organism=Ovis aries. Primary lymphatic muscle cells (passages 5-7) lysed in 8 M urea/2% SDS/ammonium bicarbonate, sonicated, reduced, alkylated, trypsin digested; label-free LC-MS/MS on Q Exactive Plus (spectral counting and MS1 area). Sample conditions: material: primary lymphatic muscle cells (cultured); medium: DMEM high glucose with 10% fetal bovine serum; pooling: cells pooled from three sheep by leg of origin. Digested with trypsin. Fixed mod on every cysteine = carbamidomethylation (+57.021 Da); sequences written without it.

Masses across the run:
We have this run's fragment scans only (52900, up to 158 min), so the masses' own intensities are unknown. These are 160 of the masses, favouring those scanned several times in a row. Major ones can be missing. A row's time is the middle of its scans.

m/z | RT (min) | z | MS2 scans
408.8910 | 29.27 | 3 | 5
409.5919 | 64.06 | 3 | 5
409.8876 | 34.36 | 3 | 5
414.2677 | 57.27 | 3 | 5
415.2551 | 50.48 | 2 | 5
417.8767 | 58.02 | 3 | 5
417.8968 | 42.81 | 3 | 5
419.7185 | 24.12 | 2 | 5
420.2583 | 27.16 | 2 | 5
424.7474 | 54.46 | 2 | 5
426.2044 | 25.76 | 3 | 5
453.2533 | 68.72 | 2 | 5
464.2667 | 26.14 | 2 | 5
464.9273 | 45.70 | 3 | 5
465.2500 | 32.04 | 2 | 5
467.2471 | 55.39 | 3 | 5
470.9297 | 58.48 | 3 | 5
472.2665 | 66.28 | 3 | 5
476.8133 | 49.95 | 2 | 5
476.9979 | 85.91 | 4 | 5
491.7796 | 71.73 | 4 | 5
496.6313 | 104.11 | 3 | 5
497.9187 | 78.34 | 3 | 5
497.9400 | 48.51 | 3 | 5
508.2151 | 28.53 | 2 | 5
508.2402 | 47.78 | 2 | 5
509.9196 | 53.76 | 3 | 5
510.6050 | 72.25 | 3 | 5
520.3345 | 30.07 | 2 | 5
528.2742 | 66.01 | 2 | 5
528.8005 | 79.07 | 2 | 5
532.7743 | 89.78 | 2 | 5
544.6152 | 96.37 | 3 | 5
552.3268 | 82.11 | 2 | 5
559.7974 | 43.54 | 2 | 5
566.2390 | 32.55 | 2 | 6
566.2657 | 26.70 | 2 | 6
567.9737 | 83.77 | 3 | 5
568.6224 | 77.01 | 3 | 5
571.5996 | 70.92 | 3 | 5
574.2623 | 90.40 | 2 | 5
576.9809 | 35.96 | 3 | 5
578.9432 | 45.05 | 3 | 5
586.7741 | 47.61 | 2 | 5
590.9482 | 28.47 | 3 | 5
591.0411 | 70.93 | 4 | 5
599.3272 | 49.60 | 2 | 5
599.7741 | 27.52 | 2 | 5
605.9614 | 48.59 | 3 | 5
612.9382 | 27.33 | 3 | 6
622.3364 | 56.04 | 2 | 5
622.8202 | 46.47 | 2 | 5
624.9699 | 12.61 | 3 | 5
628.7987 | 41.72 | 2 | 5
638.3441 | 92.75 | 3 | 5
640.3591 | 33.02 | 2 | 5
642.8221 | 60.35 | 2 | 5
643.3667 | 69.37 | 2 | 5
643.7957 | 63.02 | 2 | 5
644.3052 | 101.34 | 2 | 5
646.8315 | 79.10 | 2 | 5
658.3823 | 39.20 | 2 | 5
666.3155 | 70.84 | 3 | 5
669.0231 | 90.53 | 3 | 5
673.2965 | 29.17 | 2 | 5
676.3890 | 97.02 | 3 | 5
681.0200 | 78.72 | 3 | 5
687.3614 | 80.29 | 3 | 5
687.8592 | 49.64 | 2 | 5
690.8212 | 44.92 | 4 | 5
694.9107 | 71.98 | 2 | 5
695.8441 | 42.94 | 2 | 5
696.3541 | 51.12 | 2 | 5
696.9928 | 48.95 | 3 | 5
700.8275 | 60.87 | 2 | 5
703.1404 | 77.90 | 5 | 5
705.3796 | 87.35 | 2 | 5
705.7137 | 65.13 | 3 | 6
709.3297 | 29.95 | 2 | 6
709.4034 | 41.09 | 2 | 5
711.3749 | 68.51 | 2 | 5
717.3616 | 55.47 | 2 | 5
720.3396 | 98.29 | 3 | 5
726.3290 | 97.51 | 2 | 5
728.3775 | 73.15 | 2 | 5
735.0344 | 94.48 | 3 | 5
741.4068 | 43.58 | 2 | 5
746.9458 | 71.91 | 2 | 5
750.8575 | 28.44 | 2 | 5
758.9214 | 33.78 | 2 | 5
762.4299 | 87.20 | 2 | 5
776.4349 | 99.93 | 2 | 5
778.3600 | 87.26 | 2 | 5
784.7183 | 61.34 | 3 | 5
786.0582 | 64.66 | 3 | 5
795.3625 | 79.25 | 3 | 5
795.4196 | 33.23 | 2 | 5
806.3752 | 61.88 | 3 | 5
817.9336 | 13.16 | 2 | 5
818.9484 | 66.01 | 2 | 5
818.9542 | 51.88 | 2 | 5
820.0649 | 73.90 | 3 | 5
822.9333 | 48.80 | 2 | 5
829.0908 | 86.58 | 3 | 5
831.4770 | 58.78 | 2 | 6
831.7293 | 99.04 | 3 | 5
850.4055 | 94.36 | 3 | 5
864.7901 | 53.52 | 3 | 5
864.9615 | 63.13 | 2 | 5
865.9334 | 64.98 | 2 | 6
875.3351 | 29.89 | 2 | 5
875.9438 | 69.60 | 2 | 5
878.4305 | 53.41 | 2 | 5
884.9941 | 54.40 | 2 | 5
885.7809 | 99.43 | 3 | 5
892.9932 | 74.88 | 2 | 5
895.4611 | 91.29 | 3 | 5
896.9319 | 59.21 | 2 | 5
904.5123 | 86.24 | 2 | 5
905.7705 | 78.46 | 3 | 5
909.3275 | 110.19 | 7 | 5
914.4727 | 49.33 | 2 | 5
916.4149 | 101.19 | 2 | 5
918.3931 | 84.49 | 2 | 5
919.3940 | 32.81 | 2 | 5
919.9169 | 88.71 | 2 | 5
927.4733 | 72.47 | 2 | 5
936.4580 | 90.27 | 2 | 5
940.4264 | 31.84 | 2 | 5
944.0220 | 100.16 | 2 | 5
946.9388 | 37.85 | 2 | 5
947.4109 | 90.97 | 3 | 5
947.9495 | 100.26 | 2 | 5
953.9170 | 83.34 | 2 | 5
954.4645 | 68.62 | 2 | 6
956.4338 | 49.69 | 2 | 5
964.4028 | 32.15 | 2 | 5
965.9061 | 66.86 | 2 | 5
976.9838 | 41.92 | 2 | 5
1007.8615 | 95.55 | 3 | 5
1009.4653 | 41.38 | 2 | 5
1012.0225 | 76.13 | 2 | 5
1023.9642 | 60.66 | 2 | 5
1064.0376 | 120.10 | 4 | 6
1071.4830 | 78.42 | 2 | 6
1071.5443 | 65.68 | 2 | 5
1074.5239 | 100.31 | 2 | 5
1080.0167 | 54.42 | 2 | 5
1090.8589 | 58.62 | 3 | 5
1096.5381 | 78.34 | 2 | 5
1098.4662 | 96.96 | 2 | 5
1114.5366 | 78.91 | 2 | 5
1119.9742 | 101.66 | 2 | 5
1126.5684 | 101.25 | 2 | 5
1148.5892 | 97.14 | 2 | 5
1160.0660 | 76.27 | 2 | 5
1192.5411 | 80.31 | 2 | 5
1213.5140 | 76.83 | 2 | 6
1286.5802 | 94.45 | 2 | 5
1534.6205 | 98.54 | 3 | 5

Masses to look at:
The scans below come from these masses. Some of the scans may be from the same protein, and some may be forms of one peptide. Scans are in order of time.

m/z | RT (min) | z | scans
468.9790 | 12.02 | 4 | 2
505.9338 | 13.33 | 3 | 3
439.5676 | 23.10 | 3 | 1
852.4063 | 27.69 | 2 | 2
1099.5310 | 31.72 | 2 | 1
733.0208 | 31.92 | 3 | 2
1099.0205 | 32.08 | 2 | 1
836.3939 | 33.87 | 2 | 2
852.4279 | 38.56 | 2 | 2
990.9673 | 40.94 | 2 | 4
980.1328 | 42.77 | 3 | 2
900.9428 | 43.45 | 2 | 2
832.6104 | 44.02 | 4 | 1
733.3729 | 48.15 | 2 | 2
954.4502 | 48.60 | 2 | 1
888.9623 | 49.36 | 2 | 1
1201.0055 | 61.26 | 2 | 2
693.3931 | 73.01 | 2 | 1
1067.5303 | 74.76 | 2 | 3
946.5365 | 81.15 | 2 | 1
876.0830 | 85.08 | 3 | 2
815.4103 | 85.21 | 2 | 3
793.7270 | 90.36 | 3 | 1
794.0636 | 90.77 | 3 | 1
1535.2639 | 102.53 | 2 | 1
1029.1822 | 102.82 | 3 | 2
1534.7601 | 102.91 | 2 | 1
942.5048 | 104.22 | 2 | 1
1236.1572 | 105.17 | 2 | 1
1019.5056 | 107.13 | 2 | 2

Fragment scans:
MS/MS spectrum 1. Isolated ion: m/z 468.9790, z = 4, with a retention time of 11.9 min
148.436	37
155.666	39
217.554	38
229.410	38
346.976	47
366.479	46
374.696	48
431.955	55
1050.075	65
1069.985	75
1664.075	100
Top candidate: FNKNM[+15.9949]ETFPPLTDFR
Chance of being right: 60%
Other possibilities: nothing close
Protein: RING finger protein 17 (JEQ12_002184, A0A836ABK2), if the peptide is right
Identified fragments: y6++ (374.696)

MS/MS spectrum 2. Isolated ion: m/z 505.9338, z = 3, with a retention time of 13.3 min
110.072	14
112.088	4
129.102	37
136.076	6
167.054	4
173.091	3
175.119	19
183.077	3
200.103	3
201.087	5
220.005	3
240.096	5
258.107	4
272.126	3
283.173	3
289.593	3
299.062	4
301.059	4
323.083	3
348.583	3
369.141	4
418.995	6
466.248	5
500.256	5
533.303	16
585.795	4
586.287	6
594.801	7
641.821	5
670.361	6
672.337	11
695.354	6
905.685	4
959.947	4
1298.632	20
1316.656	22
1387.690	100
Top candidate: KAQQELEEQTRR
Chance of being right: 85%
Other possibilities: nothing close
Protein: FERM domain-containing protein (JEQ12_019915, A0A836CQ71)
Identified fragments: immonium R-NH3 (112.088), y1+ (175.119), int. AQ (200.103), int. QE-H2O (240.096), int. QE (258.107), y7++ (466.248), precursor-NH3+++ (500.256), y9-H2O++ (585.795), y9-NH3++ (586.287), y9++ (594.801), y5-NH3+ (672.337), y10-H2O+ (1298.632), y10+ (1316.656), y11+ (1387.690)

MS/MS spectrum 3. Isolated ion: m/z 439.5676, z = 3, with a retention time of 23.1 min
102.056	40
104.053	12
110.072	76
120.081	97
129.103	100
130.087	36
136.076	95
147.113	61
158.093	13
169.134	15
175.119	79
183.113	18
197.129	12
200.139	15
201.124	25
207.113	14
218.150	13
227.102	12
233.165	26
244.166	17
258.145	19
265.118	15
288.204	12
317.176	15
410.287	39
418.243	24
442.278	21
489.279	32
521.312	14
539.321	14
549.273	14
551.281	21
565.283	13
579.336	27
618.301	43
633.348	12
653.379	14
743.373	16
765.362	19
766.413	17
Top candidate: KPDTIEVQQMK
Chance of being right: 60%
Other possibilities: nothing close
Protein: FERM domain-containing protein (JEQ12_019915, A0A836CQ71), if the peptide is right
Identified fragments: immonium E (102.056), immonium M (104.053), y1-H2O+ (129.103), y1-NH3+ (130.087), y1+ (147.113), y5++ (317.176), y5+ (633.348), b7-NH3+ (766.413)

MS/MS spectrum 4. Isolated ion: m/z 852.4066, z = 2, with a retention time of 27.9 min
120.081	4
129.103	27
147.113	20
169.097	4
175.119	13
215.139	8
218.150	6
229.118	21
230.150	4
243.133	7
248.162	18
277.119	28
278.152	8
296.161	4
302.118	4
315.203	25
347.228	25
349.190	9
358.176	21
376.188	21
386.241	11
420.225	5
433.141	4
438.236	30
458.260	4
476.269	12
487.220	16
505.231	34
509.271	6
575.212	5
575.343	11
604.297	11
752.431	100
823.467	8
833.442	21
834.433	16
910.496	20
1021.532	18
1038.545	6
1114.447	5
Top candidate: TSMCSVQSAPPTAAPAK
Chance of being right: 99%
Other possibilities: nothing close
Protein: Calpastatin (JEQ12_017115, A0A836AGA6)
Identified fragments: y1-H2O+ (129.103), y1+ (147.113), y2+ (218.150), int. PPT-H2O (278.152), int. PPT (296.161), b3-H2O+ (302.118), y3+ (315.203), y4+ (386.241), int. PPTAA (438.236), int. PTAAPA (509.271), y8+ (752.431), y9+ (823.467), y10+ (910.496), y11-NH3+ (1021.532)

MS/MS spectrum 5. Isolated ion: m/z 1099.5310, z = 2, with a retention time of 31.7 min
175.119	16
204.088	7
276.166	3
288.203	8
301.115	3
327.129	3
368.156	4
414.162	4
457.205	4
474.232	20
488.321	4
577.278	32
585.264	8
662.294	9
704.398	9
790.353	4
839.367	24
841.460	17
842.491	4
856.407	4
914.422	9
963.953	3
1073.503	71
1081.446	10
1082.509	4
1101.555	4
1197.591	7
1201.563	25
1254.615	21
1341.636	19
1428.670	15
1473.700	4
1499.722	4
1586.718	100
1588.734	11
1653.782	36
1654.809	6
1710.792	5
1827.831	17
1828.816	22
Top candidate: SLAGSAGPGASSGPSGDHSELVTR selected as M+1
Chance of being right: 99%
Other possibilities: nothing close
Protein: Elongation factor 1-delta (EEF1D, Q717R8)
Identified fragments: y1+ (175.119), y2+ (276.166), int. PGASSG (457.205), y4+ (488.321), y6+ (704.398), y7+ (841.460), b11+ (856.407), y10-H2O+ (1082.509), y11+ (1197.591), y12+ (1254.615), y13+ (1341.636), y14+ (1428.670), y15+ (1499.722), y17+ (1653.782), y18+ (1710.792)

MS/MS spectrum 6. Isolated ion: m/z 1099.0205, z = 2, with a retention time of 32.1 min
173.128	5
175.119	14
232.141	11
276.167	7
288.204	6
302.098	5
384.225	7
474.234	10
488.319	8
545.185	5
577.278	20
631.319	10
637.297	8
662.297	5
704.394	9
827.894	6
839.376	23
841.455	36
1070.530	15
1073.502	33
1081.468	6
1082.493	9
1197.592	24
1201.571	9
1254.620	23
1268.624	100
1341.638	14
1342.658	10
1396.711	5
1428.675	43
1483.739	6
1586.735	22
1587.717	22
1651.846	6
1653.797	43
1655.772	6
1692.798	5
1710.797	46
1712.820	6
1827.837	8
Top candidate: SLAGSAGPGASSGPSGDHSELVTR
Chance of being right: 90%
Other possibilities: nothing close
Protein: Elongation factor 1-delta (EEF1D, Q717R8)
Identified fragments: a2+ (173.128), y1+ (175.119), y2+ (276.167), y4+ (488.319), y6+ (704.394), y7+ (841.455), y11+ (1197.592), y12+ (1254.620), y13+ (1341.638), y14+ (1428.675), y17+ (1653.797), y18-H2O+ (1692.798), y18+ (1710.797)

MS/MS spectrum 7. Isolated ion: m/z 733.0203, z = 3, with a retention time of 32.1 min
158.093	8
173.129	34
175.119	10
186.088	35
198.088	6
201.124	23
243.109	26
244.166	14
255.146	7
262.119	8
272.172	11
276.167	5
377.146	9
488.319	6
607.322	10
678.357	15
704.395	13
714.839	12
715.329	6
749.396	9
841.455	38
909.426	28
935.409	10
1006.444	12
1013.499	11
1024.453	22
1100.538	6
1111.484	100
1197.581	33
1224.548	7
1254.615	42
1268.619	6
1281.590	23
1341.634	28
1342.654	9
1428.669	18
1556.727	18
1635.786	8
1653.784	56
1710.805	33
The same neutral mass as scan 6, in a different charge state and at about the same time. Shared peaks include scan 6's y6+, y7+, y11+, y12+, y13+, y14+, y17+ and y18+.
Top candidate: SLAGSAGPGASSGPSGDHSELVTR
Chance of being right: 99%
Other possibilities: nothing close
Protein: Elongation factor 1-delta (EEF1D, Q717R8)
Identified fragments: y1-NH3+ (158.093), a2+ (173.129), y1+ (175.119), b2+ (201.124), a3+ (244.166), y2+ (276.167), y4+ (488.319), y6+ (704.395), y14++ (714.839), y7+ (841.455), y9+ (1013.499), y10+ (1100.538), y11+ (1197.581), y12+ (1254.615), y13+ (1341.634), y14+ (1428.669), y16+ (1556.727), y17-H2O+ (1635.786), y17+ (1653.784), y18+ (1710.805)
Apparently also in the isolation window: NAGISDCAATAYPR [z=2] - b2+ (186.088), b3+ (243.109), y2+ (272.172), y5+ (607.322), y6+ (678.357), y7+ (749.396), y8+ (909.426), y9+ (1024.453), y10+ (1111.484), y12+ (1281.590)

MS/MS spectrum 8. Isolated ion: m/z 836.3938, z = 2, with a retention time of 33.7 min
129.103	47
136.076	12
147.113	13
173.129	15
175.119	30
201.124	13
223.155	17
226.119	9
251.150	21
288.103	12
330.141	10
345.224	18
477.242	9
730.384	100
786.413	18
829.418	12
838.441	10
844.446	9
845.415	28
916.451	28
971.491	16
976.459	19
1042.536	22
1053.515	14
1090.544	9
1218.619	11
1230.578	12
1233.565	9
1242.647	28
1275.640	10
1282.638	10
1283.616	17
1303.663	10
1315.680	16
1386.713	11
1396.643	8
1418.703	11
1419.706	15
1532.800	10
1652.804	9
Top candidate: KFYEQMN[+0.9840]GPVAGSSR
Chance of being right: 99%
Other possibilities: nothing close
Protein: Elongation factor 1-delta (EEF1D, Q717R8)
Identified fragments: immonium Y (136.076), y1+ (175.119), y5+ (477.242), y8+ (730.384), y9+ (845.415), y10+ (976.459), y12+ (1233.565), y13+ (1396.643)

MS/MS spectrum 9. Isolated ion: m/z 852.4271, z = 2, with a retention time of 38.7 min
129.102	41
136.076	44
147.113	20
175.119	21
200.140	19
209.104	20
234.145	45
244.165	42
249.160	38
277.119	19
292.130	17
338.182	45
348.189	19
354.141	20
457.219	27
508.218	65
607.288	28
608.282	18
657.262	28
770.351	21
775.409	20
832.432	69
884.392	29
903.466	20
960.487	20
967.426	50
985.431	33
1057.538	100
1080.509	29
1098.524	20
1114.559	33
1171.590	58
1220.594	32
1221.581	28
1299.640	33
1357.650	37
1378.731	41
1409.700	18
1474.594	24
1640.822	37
Top candidate: LYQGAGGPGAGGFGAQAPK
Chance of being right: 99%
Other possibilities: nothing close
Protein: Heat shock 70kDa protein 1A (LOC121815981, A0AC11E0U7)
Identified fragments: y1-H2O+ (129.102), immonium Y (136.076), y1+ (147.113), y2+ (244.165), a2+ (249.160), y8+ (775.409), y9+ (832.432), y10+ (903.466), y11+ (960.487), y12+ (1057.538), y13+ (1114.559), y14+ (1171.590), y16+ (1299.640)

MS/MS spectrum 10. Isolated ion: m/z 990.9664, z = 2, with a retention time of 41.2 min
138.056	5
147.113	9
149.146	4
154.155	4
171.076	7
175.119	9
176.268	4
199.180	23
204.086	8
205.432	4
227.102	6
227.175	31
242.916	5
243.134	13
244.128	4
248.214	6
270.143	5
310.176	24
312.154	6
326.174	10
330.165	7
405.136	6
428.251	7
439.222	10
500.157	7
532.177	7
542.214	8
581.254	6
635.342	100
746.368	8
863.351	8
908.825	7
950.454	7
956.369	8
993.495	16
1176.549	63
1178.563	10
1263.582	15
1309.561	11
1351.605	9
Top candidate: ILESSTSSPEGEEPVEYK
Chance of being right: 90%
Other possibilities: nothing close
Protein: Integrin subunit alpha 5 (ITGA5, A0AC11BZJ9)
Identified fragments: y1+ (147.113), a2+ (199.180), int. PE (227.102), b2+ (227.175), int. LE (243.134), y2+ (310.176), int. EPV (326.174), int. LES (330.165), y3+ (439.222), int. PEGEE (542.214), y5+ (635.342), y6-H2O+ (746.368), y8+ (950.454), y10+ (1176.549), y11+ (1263.582)

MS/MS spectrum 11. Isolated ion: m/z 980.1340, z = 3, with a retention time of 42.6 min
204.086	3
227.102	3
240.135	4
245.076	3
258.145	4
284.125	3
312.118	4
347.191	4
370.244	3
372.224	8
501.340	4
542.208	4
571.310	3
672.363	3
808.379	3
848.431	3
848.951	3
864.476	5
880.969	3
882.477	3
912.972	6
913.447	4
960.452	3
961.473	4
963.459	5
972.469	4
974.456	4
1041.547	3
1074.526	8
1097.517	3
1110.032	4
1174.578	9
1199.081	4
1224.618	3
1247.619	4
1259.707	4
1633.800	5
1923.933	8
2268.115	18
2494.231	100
Top candidate: EAEDPEGEEKEGATLEGERPLPVEAEK
Chance of being right: 90%
Other possibilities: nothing close
Protein: Heparin binding growth factor (HDGF, A0AC11CQK7)
Identified fragments: int. PE (227.102), int. ED (245.076), y2-H2O+ (258.145), int. PEG (284.125), b3-H2O+ (312.118), y3+ (347.191), b5+ (542.208), y6+ (672.363), y8-H2O+ (864.476), y8+ (882.477), y17++ (912.972), precursor-NH3+++ (974.456), y19++ (1041.547), y22++ (1199.081), y23++ (1247.619), y21+ (2268.115), y23+ (2494.231)

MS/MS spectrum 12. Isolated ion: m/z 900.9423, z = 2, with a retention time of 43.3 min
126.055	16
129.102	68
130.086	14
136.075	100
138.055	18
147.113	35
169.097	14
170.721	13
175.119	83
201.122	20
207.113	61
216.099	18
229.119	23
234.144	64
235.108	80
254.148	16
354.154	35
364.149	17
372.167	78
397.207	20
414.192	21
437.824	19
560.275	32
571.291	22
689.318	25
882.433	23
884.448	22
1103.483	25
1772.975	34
Top candidate: AYHTQTTPLVEYYSK
Chance of being right: 99%
Other possibilities: nothing close
Protein: Adenylate kinase 2 (AK2, A0AC11C3V2)
Identified fragments: y1-H2O+ (129.102), y1-NH3+ (130.086), immonium Y (136.075), y1+ (147.113), int. VE-CO (201.122), a2+ (207.113), int. VE (229.119), y2+ (234.144), b2+ (235.108), b3-H2O+ (354.154), b3+ (372.167), y3+ (397.207), y4+ (560.275), y5+ (689.318), y7-NH3+ (884.448)

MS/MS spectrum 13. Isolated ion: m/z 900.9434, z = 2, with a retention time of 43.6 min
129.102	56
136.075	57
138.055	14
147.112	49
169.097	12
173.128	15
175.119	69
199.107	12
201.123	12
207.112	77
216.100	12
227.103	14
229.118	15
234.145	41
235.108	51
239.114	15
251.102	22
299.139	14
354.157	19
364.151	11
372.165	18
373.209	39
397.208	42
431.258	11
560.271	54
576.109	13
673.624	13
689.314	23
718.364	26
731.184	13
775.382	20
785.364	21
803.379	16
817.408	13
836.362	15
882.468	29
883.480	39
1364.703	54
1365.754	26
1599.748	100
Same precursor as scan 12 and at about the same time. The peaks in common include scan 12's b2+, b3+, y1+, y2+, y3+, y4+ and y5+.
Top candidate: AYHTQTTPLVEYYSK
Chance of being right: 99%
Other possibilities: nothing close
Protein: Adenylate kinase 2 (AK2, A0AC11C3V2)
Identified fragments: y1-H2O+ (129.102), immonium Y (136.075), y1+ (147.112), int. TP (199.107), int. VE-CO (201.123), a2+ (207.112), int. VE (229.118), y2+ (234.145), b2+ (235.108), int. HT (239.114), int. YS (251.102), b3-H2O+ (354.157), b3+ (372.165), y3+ (397.208), y4+ (560.271), y5+ (689.314), b7-H2O+ (785.364)

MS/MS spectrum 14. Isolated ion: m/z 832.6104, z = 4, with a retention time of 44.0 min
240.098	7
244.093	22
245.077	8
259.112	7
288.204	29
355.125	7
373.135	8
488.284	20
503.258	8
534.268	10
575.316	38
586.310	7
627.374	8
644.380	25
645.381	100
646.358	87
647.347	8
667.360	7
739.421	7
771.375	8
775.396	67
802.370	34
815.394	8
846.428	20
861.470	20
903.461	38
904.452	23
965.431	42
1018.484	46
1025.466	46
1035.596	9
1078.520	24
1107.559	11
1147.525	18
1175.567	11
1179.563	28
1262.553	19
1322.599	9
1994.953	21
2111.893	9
Top candidate: TAMSTPHVAEPAENEQDEQDEN[+0.9840]GAEASAELR
Chance of being right: 90%
Other possibilities: nothing close
Protein: FERM domain-containing protein (JEQ12_019915, A0A836CQ71)
Identified fragments: int. EN (244.093), int. DE (245.077), y2+ (288.204), int. ENE-H2O (355.125), int. ENE (373.135), y4+ (488.284), int. PHVAE (534.268), y5+ (575.316), y6+ (646.358), y7+ (775.396), y8+ (846.428), y9+ (903.461), y10+ (1018.484), b10+ (1025.466), y11+ (1147.525), y12+ (1262.553), b13+ (1322.599)

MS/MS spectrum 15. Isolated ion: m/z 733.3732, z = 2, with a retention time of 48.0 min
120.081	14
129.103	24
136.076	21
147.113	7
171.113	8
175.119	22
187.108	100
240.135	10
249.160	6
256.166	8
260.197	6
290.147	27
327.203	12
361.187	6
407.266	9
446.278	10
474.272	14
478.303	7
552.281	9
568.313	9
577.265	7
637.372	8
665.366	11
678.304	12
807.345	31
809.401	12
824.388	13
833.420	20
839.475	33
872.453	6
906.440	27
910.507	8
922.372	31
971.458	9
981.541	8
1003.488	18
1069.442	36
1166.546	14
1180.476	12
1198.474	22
Top candidate: MPEKEPPPPYIPA
Chance of being right: 90%
Other possibilities: nothing close
Protein: Lysosomal protein transmembrane 4 alpha (LAPTM4A, A0AC11C228)
Identified fragments: immonium Y (136.076), y2+ (187.108), int. PPPPY (552.281), int. PPPYI (568.313), int. PPPPYI (665.366), b7+ (809.401), b8+ (906.440), b9+ (1003.488), b10+ (1166.546)

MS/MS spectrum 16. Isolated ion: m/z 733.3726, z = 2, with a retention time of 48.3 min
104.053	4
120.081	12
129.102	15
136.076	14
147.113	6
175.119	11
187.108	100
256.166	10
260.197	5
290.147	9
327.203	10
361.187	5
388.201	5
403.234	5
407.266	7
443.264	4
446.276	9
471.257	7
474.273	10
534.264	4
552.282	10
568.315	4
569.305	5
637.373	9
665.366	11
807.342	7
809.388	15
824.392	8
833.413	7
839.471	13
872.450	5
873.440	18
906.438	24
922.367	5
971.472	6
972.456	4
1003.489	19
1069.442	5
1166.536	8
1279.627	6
The same precursor as scan 15 and at about the same time. The peaks in common include scan 15's b7+, b8+, b9+ and y2+.
Top candidate: MPEKEPPPPYIPA
Chance of being right: 90%
Other possibilities: nothing close
Protein: Lysosomal protein transmembrane 4 alpha (LAPTM4A, A0AC11C228)
Identified fragments: immonium M (104.053), immonium Y (136.076), y2+ (187.108), int. PPYI (471.257), int. PPPPY (552.282), int. PPPYI (568.315), int. PPPPYI (665.366), b7+ (809.388), b8+ (906.438), b9+ (1003.489), b11+ (1279.627)

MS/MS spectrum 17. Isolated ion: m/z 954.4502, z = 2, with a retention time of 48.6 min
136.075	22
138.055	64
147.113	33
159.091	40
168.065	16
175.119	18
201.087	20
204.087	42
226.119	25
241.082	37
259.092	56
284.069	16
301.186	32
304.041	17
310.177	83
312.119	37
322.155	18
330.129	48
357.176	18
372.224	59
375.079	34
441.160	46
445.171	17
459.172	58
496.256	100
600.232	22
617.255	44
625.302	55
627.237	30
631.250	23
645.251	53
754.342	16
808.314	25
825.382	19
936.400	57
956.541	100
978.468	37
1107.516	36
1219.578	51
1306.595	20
Top candidate: LDQASSSPFSCNLEPQK
Chance of being right: 90%
Other possibilities: nothing close
Protein: TGFBR3/Endoglin-like N-terminal domain-containing protein (JEQ12_013526, A0A6P3EAM4)
Identified fragments: y1+ (147.113), b3+ (357.176), y3+ (372.224), y10+ (1219.578)

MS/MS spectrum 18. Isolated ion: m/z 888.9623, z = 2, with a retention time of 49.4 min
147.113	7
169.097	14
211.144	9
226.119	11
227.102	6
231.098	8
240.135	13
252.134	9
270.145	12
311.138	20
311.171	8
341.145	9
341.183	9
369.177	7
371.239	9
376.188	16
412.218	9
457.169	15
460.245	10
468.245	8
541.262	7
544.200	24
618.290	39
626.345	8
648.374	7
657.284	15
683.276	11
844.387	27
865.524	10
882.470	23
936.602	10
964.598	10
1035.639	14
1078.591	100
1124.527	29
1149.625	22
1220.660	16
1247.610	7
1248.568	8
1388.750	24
Top candidate: TEASPAAAPVPVAEDVPR
Chance of being right: 90%
Other possibilities: nothing close
Protein: Calpastatin (JEQ12_017115, A0A836AGA6)
Identified fragments: b2+ (231.098), int. PAA (240.135), int. PAAA (311.171), y3+ (371.239), y8+ (882.470), y10+ (1078.591), y11+ (1149.625), y12+ (1220.660), y14+ (1388.750)

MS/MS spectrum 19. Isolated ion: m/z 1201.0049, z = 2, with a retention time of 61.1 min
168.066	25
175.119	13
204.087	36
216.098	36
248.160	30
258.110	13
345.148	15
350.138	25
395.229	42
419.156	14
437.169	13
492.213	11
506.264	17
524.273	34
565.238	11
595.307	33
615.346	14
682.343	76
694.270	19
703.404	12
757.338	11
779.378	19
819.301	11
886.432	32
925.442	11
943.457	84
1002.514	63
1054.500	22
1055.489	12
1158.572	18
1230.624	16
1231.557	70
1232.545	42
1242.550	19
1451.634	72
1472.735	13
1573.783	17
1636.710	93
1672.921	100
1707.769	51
Top candidate: SDFSQEAGQGYCQGGFSAEFTK
Chance of being right: 99%
Other possibilities: nothing close
Protein: Integrin subunit alpha 5 (ITGA5, A0AC11BZJ9)
Identified fragments: int. SQ (216.098), y2+ (248.160), int. QE (258.110), b3+ (350.138), y3+ (395.229), b4-H2O+ (419.156), b4+ (437.169), int. FSQE (492.213), y4-H2O+ (506.264), y4+ (524.273), y5+ (595.307), y6+ (682.343), b6+ (694.270), y8+ (886.432), y9-H2O+ (925.442), y9+ (943.457), y10-NH3+ (1054.500), y11+ (1231.557), y13+ (1451.634), y15+ (1636.710), y16+ (1707.769)

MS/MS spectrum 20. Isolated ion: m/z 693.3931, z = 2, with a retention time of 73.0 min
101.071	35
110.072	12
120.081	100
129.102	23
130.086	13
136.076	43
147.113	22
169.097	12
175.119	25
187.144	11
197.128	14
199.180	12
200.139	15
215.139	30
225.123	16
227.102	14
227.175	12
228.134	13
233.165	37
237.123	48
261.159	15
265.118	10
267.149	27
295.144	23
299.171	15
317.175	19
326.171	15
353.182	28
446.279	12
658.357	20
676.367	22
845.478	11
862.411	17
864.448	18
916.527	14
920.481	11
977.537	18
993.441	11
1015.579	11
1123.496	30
Top candidate: ELQVATAVQWIK
Chance of being right: 90%
Other possibilities: nothing close
Protein: Integrin subunit alpha 5 (ITGA5, A0AC11BZJ9)
Identified fragments: immonium Q (101.071), y1-H2O+ (129.102), y1-NH3+ (130.086), y1+ (147.113), a2+ (215.139), b2-H2O+ (225.123), b3-H2O+ (353.182), y3+ (446.279), y7+ (845.478), y8+ (916.527), y9+ (1015.579)

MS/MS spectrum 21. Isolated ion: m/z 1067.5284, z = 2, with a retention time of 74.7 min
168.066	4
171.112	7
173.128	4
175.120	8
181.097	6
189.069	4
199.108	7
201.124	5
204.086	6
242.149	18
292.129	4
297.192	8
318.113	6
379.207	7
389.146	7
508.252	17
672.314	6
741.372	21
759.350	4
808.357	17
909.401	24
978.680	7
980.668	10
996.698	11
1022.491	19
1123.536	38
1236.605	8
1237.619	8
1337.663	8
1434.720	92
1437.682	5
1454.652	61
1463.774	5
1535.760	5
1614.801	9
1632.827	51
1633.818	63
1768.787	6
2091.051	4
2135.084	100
Top candidate: LAGMEPTPTLTLTGQDEFGR
Chance of being right: 99%
Other possibilities: nothing close
Protein: Integrin subunit alpha 5 (ITGA5, A0AC11BZJ9)
Identified fragments: int. PT-CO (171.112), y1+ (175.120), int. PT-H2O (181.097), int. GM (189.069), int. PT (199.108), b3+ (242.149), int. GME (318.113), y3+ (379.207), int. AGME (389.146), y4+ (508.252), y7+ (808.357), y8+ (909.401), y9+ (1022.491), y10+ (1123.536), y11+ (1236.605), y11+ M+1 (1237.619), y12+ (1337.663), y13+ (1434.720), y14+ (1535.760), y15-H2O+ (1614.801), y15+ (1632.827), y15+ M+1 (1633.818)

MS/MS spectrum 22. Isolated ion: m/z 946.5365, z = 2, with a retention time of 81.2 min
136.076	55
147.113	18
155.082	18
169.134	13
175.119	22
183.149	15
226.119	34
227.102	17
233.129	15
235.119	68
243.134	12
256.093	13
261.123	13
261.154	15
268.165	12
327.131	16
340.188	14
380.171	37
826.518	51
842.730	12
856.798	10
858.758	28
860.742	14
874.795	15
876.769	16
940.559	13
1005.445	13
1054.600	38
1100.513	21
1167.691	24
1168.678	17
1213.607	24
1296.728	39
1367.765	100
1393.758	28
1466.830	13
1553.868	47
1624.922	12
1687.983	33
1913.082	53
Top candidate: GPIASVAELNNPQSILLR
Chance of being right: 99%
Other possibilities: nothing close
Protein: TGFBR3/Endoglin-like N-terminal domain-containing protein (JEQ12_013526, A0A6P3EAM4)
Identified fragments: b2+ (155.082), y1+ (175.119), b3+ (268.165), y7+ (826.518), y8+ (940.559), y9+ (1054.600), y10+ (1167.691), y11+ (1296.728), y12+ (1367.765), y13+ (1466.830), y14+ (1553.868)

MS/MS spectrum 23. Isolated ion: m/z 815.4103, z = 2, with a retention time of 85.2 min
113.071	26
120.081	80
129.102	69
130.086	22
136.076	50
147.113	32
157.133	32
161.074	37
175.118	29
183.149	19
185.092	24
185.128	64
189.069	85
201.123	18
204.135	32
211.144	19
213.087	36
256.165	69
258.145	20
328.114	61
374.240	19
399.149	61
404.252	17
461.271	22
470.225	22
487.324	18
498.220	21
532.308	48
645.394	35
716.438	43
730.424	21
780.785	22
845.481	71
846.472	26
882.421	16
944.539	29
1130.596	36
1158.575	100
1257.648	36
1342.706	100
Top candidate: GMVPDDAVEALAGSLGK
Chance of being right: 99%
Other possibilities: nothing close
Protein: Calpastatin (JEQ12_017115, A0A836AGA6)
Identified fragments: y1-H2O+ (129.102), y1-NH3+ (130.086), y1+ (147.113), a2+ (161.074), b2+ (189.069), y2+ (204.135), int. ALA (256.165), int. GSL (258.145), int. PDD (328.114), int. PDDA (399.149), y4+ (404.252), y5+ (461.271), int. PDDAV (498.220), y6+ (532.308), y7+ (645.394), y8+ (716.438), y9+ (845.481), y10+ (944.539), y12+ (1130.596), y14+ (1342.706)

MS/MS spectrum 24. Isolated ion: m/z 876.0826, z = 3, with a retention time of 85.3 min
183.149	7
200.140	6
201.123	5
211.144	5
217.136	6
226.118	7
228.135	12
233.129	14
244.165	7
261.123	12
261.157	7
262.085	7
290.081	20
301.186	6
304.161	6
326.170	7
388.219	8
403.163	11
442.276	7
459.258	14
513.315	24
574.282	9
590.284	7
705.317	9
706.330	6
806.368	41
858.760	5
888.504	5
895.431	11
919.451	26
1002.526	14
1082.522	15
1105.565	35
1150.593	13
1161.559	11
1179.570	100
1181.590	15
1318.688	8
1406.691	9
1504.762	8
Top candidate: CELSSSVQTDINLPYLTMDASGPK
Chance of being right: 99%
Other possibilities: nothing close
Protein: Stress-70 protein, mitochondrial (JEQ12_016836, A0A6P3E4S6)
Identified fragments: int. LP-CO (183.149), int. VQ-CO (200.140), int. LS (201.123), int. LP (211.144), int. VQ (228.135), int. PY-CO (233.129), y2+ (244.165), int. PY (261.123), a2+ (262.085), b2+ (290.081), y3+ (301.186), y4+ (388.219), b3+ (403.163), y5+ (459.258), y6+ (574.282), y11++ (590.284), y7+ (705.317), y8+ (806.368), y9+ (919.451), y10+ (1082.522), y11-H2O+ (1161.559), y11+ (1179.570), y13+ (1406.691)

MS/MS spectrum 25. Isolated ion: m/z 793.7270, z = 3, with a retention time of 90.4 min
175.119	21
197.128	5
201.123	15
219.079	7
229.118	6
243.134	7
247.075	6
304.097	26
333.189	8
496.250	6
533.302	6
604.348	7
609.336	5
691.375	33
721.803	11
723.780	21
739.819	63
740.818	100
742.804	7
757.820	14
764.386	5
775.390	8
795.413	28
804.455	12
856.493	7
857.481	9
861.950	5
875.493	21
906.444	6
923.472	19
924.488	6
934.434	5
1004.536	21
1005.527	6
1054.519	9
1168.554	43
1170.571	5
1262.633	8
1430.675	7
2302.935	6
Top candidate: KVEEDTMTEQALEALSASLGTR
Chance of being right: 90%
Other possibilities: nothing close
Protein: Calpastatin (JEQ12_017115, A0A836AGA6)
Identified fragments: y1+ (175.119), y3+ (333.189), y5+ (533.302), y6+ (604.348), y7+ (691.375), y8+ (804.455), y9-H2O+ (857.481), y9+ (875.493), b8+ (934.434), y10+ (1004.536)
Apparently also in the isolation window: DMGLNMQWLYSAR [z=2] - b2+ (247.075), b3+ (304.097), y4+ (496.250), y5+ (609.336), y6+ (795.413), y7+ (923.472), y8+ (1054.519), y9+ (1168.554)

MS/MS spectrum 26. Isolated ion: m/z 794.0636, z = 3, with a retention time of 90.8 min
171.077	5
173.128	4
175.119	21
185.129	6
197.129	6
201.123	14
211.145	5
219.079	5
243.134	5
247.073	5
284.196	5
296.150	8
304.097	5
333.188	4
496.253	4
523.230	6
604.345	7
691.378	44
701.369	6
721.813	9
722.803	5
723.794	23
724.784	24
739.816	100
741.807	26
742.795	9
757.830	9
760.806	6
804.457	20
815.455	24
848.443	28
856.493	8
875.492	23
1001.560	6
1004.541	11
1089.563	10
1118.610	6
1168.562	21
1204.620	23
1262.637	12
Top candidate: KVEEDTMTEQALEALSASLGTR selected as M+1
Chance of being right: 90%
Other possibilities: nothing close
Protein: Calpastatin (JEQ12_017115, A0A836AGA6)
Identified fragments: y1+ (175.119), b2-NH3+ (211.145), y3+ (333.188), b9-H2O++ (523.230), y6+ (604.345), y7+ (691.378), y8+ (804.457), y9+ (875.492), y10+ (1004.541)

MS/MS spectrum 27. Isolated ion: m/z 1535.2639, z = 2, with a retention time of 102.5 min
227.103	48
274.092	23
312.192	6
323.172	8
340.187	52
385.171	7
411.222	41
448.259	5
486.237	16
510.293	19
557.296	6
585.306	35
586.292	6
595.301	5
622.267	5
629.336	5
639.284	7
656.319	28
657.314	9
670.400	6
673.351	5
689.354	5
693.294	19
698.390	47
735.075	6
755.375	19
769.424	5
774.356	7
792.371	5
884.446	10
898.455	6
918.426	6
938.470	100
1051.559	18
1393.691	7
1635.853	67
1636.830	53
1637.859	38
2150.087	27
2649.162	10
Top candidate: NMPEIAVYPAFEAPPQYVLPTYEMAVK selected as M+1
Chance of being right: 90%
Other possibilities: nothing close
Protein: Lysosomal protein transmembrane 4 alpha (LAPTM4A, A0AC11C228)
Identified fragments: int. LPT (312.192), int. PPQ (323.172), int. PEI (340.187), int. PEIA (411.222), y4+ (448.259), int. PPQY (486.237), int. PEIAV (510.293), int. PPQYV (585.306), b6-NH3+ (639.284), b6+ (656.319), int. PTYEMA (693.294), int. PPQYVL (698.390), b7+ (755.375), b8+ (918.426), y8+ (938.470), y9+ (1051.559), y14+ (1635.853)

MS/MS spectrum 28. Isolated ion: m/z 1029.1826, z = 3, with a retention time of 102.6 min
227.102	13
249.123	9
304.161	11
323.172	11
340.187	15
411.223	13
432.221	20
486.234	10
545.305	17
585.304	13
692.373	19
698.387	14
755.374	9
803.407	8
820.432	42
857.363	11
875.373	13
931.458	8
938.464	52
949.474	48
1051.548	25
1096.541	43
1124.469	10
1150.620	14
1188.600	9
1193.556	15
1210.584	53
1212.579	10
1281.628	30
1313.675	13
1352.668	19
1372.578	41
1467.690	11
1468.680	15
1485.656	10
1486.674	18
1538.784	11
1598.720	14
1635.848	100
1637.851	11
Top candidate: NMPEIAVYP[+15.9949]AFEAPPQYVLPTYEMAVK selected as M+1
Chance of being right: 80%
Other possibilities: NM[+15.9949]PEIAVYPAFEAPPQYVLPTYEMAVK selected as M+1 (confidence 5%)
The site of the modification is ambiguous.
Protein: Lysosomal protein transmembrane 4 alpha (LAPTM4A, A0AC11C228)
Identified fragments, assuming the first: int. PPQ (323.172), int. PEI (340.187), int. PEIA (411.223), int. PPQY (486.234), int. PPQYV (585.304), int. PPQYVL (698.387), b7+ (755.374), y8+ (938.464), y9+ (1051.548), y10+ (1150.620), y11+ (1313.675), y13+ (1538.784), y14+ (1635.848)

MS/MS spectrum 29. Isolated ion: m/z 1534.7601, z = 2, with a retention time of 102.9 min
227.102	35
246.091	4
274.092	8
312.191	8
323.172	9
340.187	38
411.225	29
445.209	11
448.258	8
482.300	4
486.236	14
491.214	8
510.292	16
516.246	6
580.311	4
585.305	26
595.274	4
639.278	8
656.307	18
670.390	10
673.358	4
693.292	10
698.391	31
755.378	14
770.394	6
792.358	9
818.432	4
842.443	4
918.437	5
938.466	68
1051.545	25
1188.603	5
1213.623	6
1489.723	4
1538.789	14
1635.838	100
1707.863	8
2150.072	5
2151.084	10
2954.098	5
Top candidate: NMPEIAVYPAFEAPPQYVLPTYEMAVK
Chance of being right: 90%
Other possibilities: nothing close
Protein: Lysosomal protein transmembrane 4 alpha (LAPTM4A, A0AC11C228)
Identified fragments: int. PE (227.102), b2+ (246.091), int. LPT (312.191), int. PPQ (323.172), int. PEI (340.187), int. PEIA (411.225), int. PAFE (445.209), y4+ (448.258), int. PPQY (486.236), int. PTYE (491.214), int. PEIAV (510.292), int. PAFEA (516.246), int. PPQYV (585.305), b6-NH3+ (639.278), b6+ (656.307), int. PEIAVY (673.358), int. PTYEMA (693.292), int. PPQYVL (698.391), b7+ (755.378), y14++ (818.432), b8+ (918.437), y8+ (938.466), y9+ (1051.545), y13+ (1538.789), y14+ (1635.838), y19+ (2151.084)

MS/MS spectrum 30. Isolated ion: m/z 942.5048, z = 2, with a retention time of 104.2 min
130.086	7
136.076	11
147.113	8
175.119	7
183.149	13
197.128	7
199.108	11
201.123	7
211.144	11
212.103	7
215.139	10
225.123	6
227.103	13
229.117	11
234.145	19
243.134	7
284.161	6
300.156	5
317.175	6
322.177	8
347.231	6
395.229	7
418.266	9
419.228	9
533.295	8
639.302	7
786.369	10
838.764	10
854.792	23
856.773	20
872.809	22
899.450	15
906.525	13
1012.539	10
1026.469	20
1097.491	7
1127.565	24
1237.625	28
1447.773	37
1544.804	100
Top candidate: EPLPPLSEDFLLDALSK
Chance of being right: 99%
Other possibilities: nothing close
Protein: Calpastatin (JEQ12_017115, A0A836AGA6)
Identified fragments: y1-NH3+ (130.086), y1+ (147.113), int. PL-CO (183.149), a2+ (199.108), int. LS (201.123), int. PL (211.144), b2+ (227.103), int. LD (229.117), y2+ (234.145), int. LDA (300.156), b3-H2O+ (322.177), y3+ (347.231), int. PPLS (395.229), y4+ (418.266), b4-H2O+ (419.228), y5+ (533.295), int. PPLSED (639.302), y8+ (906.525), y11+ (1237.625), y13+ (1447.773)

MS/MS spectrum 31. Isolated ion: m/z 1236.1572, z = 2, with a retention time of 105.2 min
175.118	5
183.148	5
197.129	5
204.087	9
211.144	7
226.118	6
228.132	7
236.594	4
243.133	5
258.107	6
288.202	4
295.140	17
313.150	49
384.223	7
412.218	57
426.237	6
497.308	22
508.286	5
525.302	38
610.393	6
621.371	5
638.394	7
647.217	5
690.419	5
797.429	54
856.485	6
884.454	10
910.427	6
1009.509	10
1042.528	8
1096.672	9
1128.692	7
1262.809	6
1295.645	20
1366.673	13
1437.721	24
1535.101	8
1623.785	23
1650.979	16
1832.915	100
Top candidate: PSQVLLPLWAAGQTPDFFGSALR
Chance of being right: 99%
Other possibilities: nothing close
Protein: Integrin subunit alpha 5 (ITGA5, A0AC11BZJ9)
Identified fragments: y1+ (175.118), int. LP-CO (183.148), int. LP (211.144), int. QV (228.132), y2+ (288.202), b3-H2O+ (295.140), b3+ (313.150), a4+ (384.223), b4+ (412.218), a5+ (497.308), b5+ (525.302), a6+ (610.393), b6+ (638.394), y7+ (797.429), y9+ (1009.509), y12+ (1295.645), y13+ (1366.673), y14+ (1437.721), y15+ (1623.785)

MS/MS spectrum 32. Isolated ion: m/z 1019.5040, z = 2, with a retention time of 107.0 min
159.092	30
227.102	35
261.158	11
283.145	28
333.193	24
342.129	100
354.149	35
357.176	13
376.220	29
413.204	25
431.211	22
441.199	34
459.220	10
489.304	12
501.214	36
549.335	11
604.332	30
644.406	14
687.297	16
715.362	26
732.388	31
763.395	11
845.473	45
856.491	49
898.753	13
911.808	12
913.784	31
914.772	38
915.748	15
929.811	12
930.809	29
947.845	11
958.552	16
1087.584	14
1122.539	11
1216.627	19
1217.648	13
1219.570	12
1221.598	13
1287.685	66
Top candidate: FYPEDVAEELIQDITQK
Chance of being right: 99%
Other possibilities: nothing close
Protein: a variant or close relative of FERM domain-containing protein (JEQ12_019915, A0A836CQ71)
Identified fragments: a2+ (283.145), int. PED (342.129), int. IQD (357.176), y3+ (376.220), int. PEDV (441.199), y4+ (489.304), y5+ (604.332), y6-NH3+ (715.362), y6+ (732.388), y7+ (845.473), y8+ (958.552), y9+ (1087.584), y10+ (1216.627), y11+ (1287.685)

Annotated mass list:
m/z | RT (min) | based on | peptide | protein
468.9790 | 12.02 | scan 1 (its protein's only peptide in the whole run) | FNKNM[+15.9949]ETFPPLTDFR (uncertain) | RING finger protein 17 (A0A836ABK2), if the peptide is right (rests on one peptide)
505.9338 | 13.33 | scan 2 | KAQQELEEQTRR | FERM domain-containing protein (A0A836CQ71)
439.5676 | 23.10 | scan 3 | KPDTIEVQQMK (uncertain) | FERM domain-containing protein (A0A836CQ71), if the peptide is right
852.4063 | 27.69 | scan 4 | TSMCSVQSAPPTAAPAK | Calpastatin (A0A836AGA6)
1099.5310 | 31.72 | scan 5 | SLAGSAGPGASSGPSGDHSELVTR selected as M+1 | EEF1D
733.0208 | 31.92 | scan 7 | SLAGSAGPGASSGPSGDHSELVTR | EEF1D
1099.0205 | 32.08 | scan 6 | SLAGSAGPGASSGPSGDHSELVTR | EEF1D
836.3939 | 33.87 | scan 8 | KFYEQMN[+0.9840]GPVAGSSR | EEF1D
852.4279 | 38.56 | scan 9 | LYQGAGGPGAGGFGAQAPK | Heat shock 70kDa protein 1A (A0AC11E0U7)
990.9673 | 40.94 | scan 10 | ILESSTSSPEGEEPVEYK | ITGA5
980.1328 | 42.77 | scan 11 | EAEDPEGEEKEGATLEGERPLPVEAEK | HDGF
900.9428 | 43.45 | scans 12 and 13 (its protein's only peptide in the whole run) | AYHTQTTPLVEYYSK | AK2 (rests on one peptide)
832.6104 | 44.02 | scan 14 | TAMSTPHVAEPAENEQDEQDEN[+0.9840]GAEASAELR | FERM domain-containing protein (A0A836CQ71)
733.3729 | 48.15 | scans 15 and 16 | MPEKEPPPPYIPA | LAPTM4A
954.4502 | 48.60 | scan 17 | LDQASSSPFSCNLEPQK | TGFBR3/Endoglin-like N-terminal domain-containing protein (A0A6P3EAM4)
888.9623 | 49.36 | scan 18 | TEASPAAAPVPVAEDVPR | Calpastatin (A0A836AGA6)
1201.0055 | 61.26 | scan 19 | SDFSQEAGQGYCQGGFSAEFTK | ITGA5
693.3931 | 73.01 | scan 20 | ELQVATAVQWIK | ITGA5
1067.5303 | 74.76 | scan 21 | LAGMEPTPTLTLTGQDEFGR | ITGA5
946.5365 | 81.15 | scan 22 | GPIASVAELNNPQSILLR | TGFBR3/Endoglin-like N-terminal domain-containing protein (A0A6P3EAM4)
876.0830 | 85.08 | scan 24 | CELSSSVQTDINLPYLTMDASGPK | Stress-70 protein, mitochondrial (A0A6P3E4S6)
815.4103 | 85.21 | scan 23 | GMVPDDAVEALAGSLGK | Calpastatin (A0A836AGA6)
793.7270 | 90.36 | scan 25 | KVEEDTMTEQALEALSASLGTR | Calpastatin (A0A836AGA6)
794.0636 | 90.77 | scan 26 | KVEEDTMTEQALEALSASLGTR selected as M+1 | Calpastatin (A0A836AGA6)
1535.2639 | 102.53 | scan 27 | NMPEIAVYPAFEAPPQYVLPTYEMAVK selected as M+1 | LAPTM4A
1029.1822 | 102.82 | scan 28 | NMPEIAVYP[+15.9949]AFEAPPQYVLPTYEMAVK selected as M+1 (site uncertain) | LAPTM4A
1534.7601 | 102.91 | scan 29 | NMPEIAVYPAFEAPPQYVLPTYEMAVK | LAPTM4A
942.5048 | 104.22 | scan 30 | EPLPPLSEDFLLDALSK | Calpastatin (A0A836AGA6)
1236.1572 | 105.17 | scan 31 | PSQVLLPLWAAGQTPDFFGSALR | ITGA5
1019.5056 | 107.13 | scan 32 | FYPEDVAEELIQDITQK | a variant or close relative of FERM domain-containing protein (A0A836CQ71)

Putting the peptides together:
- Scans 2, 14 and 32: 3 peptides of FERM domain-containing protein (JEQ12_019915, A0A836CQ71) or of its close relatives. Scan 3 may belong here too.
- Scans 4, 18, 23, 25, 26 and 30: 5 peptides of Calpastatin (JEQ12_017115, A0A836AGA6). These scans cover residues 329-350, 441-492 and 550-566 of its 764 residues.
- Scans 5, 6, 7 and 8: 2 peptides of Elongation factor 1-delta (EEF1D, Q717R8). These scans cover residues 24-38 and 60-83 of its 277 residues.
- Scans 10, 19, 20, 21 and 31: 5 peptides of Integrin subunit alpha 5 (ITGA5, A0AC11BZJ9). These scans cover residues 169-186, 243-264, 421-440, 488-510 and 1030-1041 of its 1100 residues.
- Scans 15, 16, 27, 28 and 29: 2 peptides of Lysosomal protein transmembrane 4 alpha (LAPTM4A, A0AC11C228). These scans cover residues 226-265 of its 265 residues.
- Scans 17 and 22: 2 peptides of TGFBR3/Endoglin-like N-terminal domain-containing protein (JEQ12_013526, A0A6P3EAM4). These scans cover residues 151-185 of its 649 residues.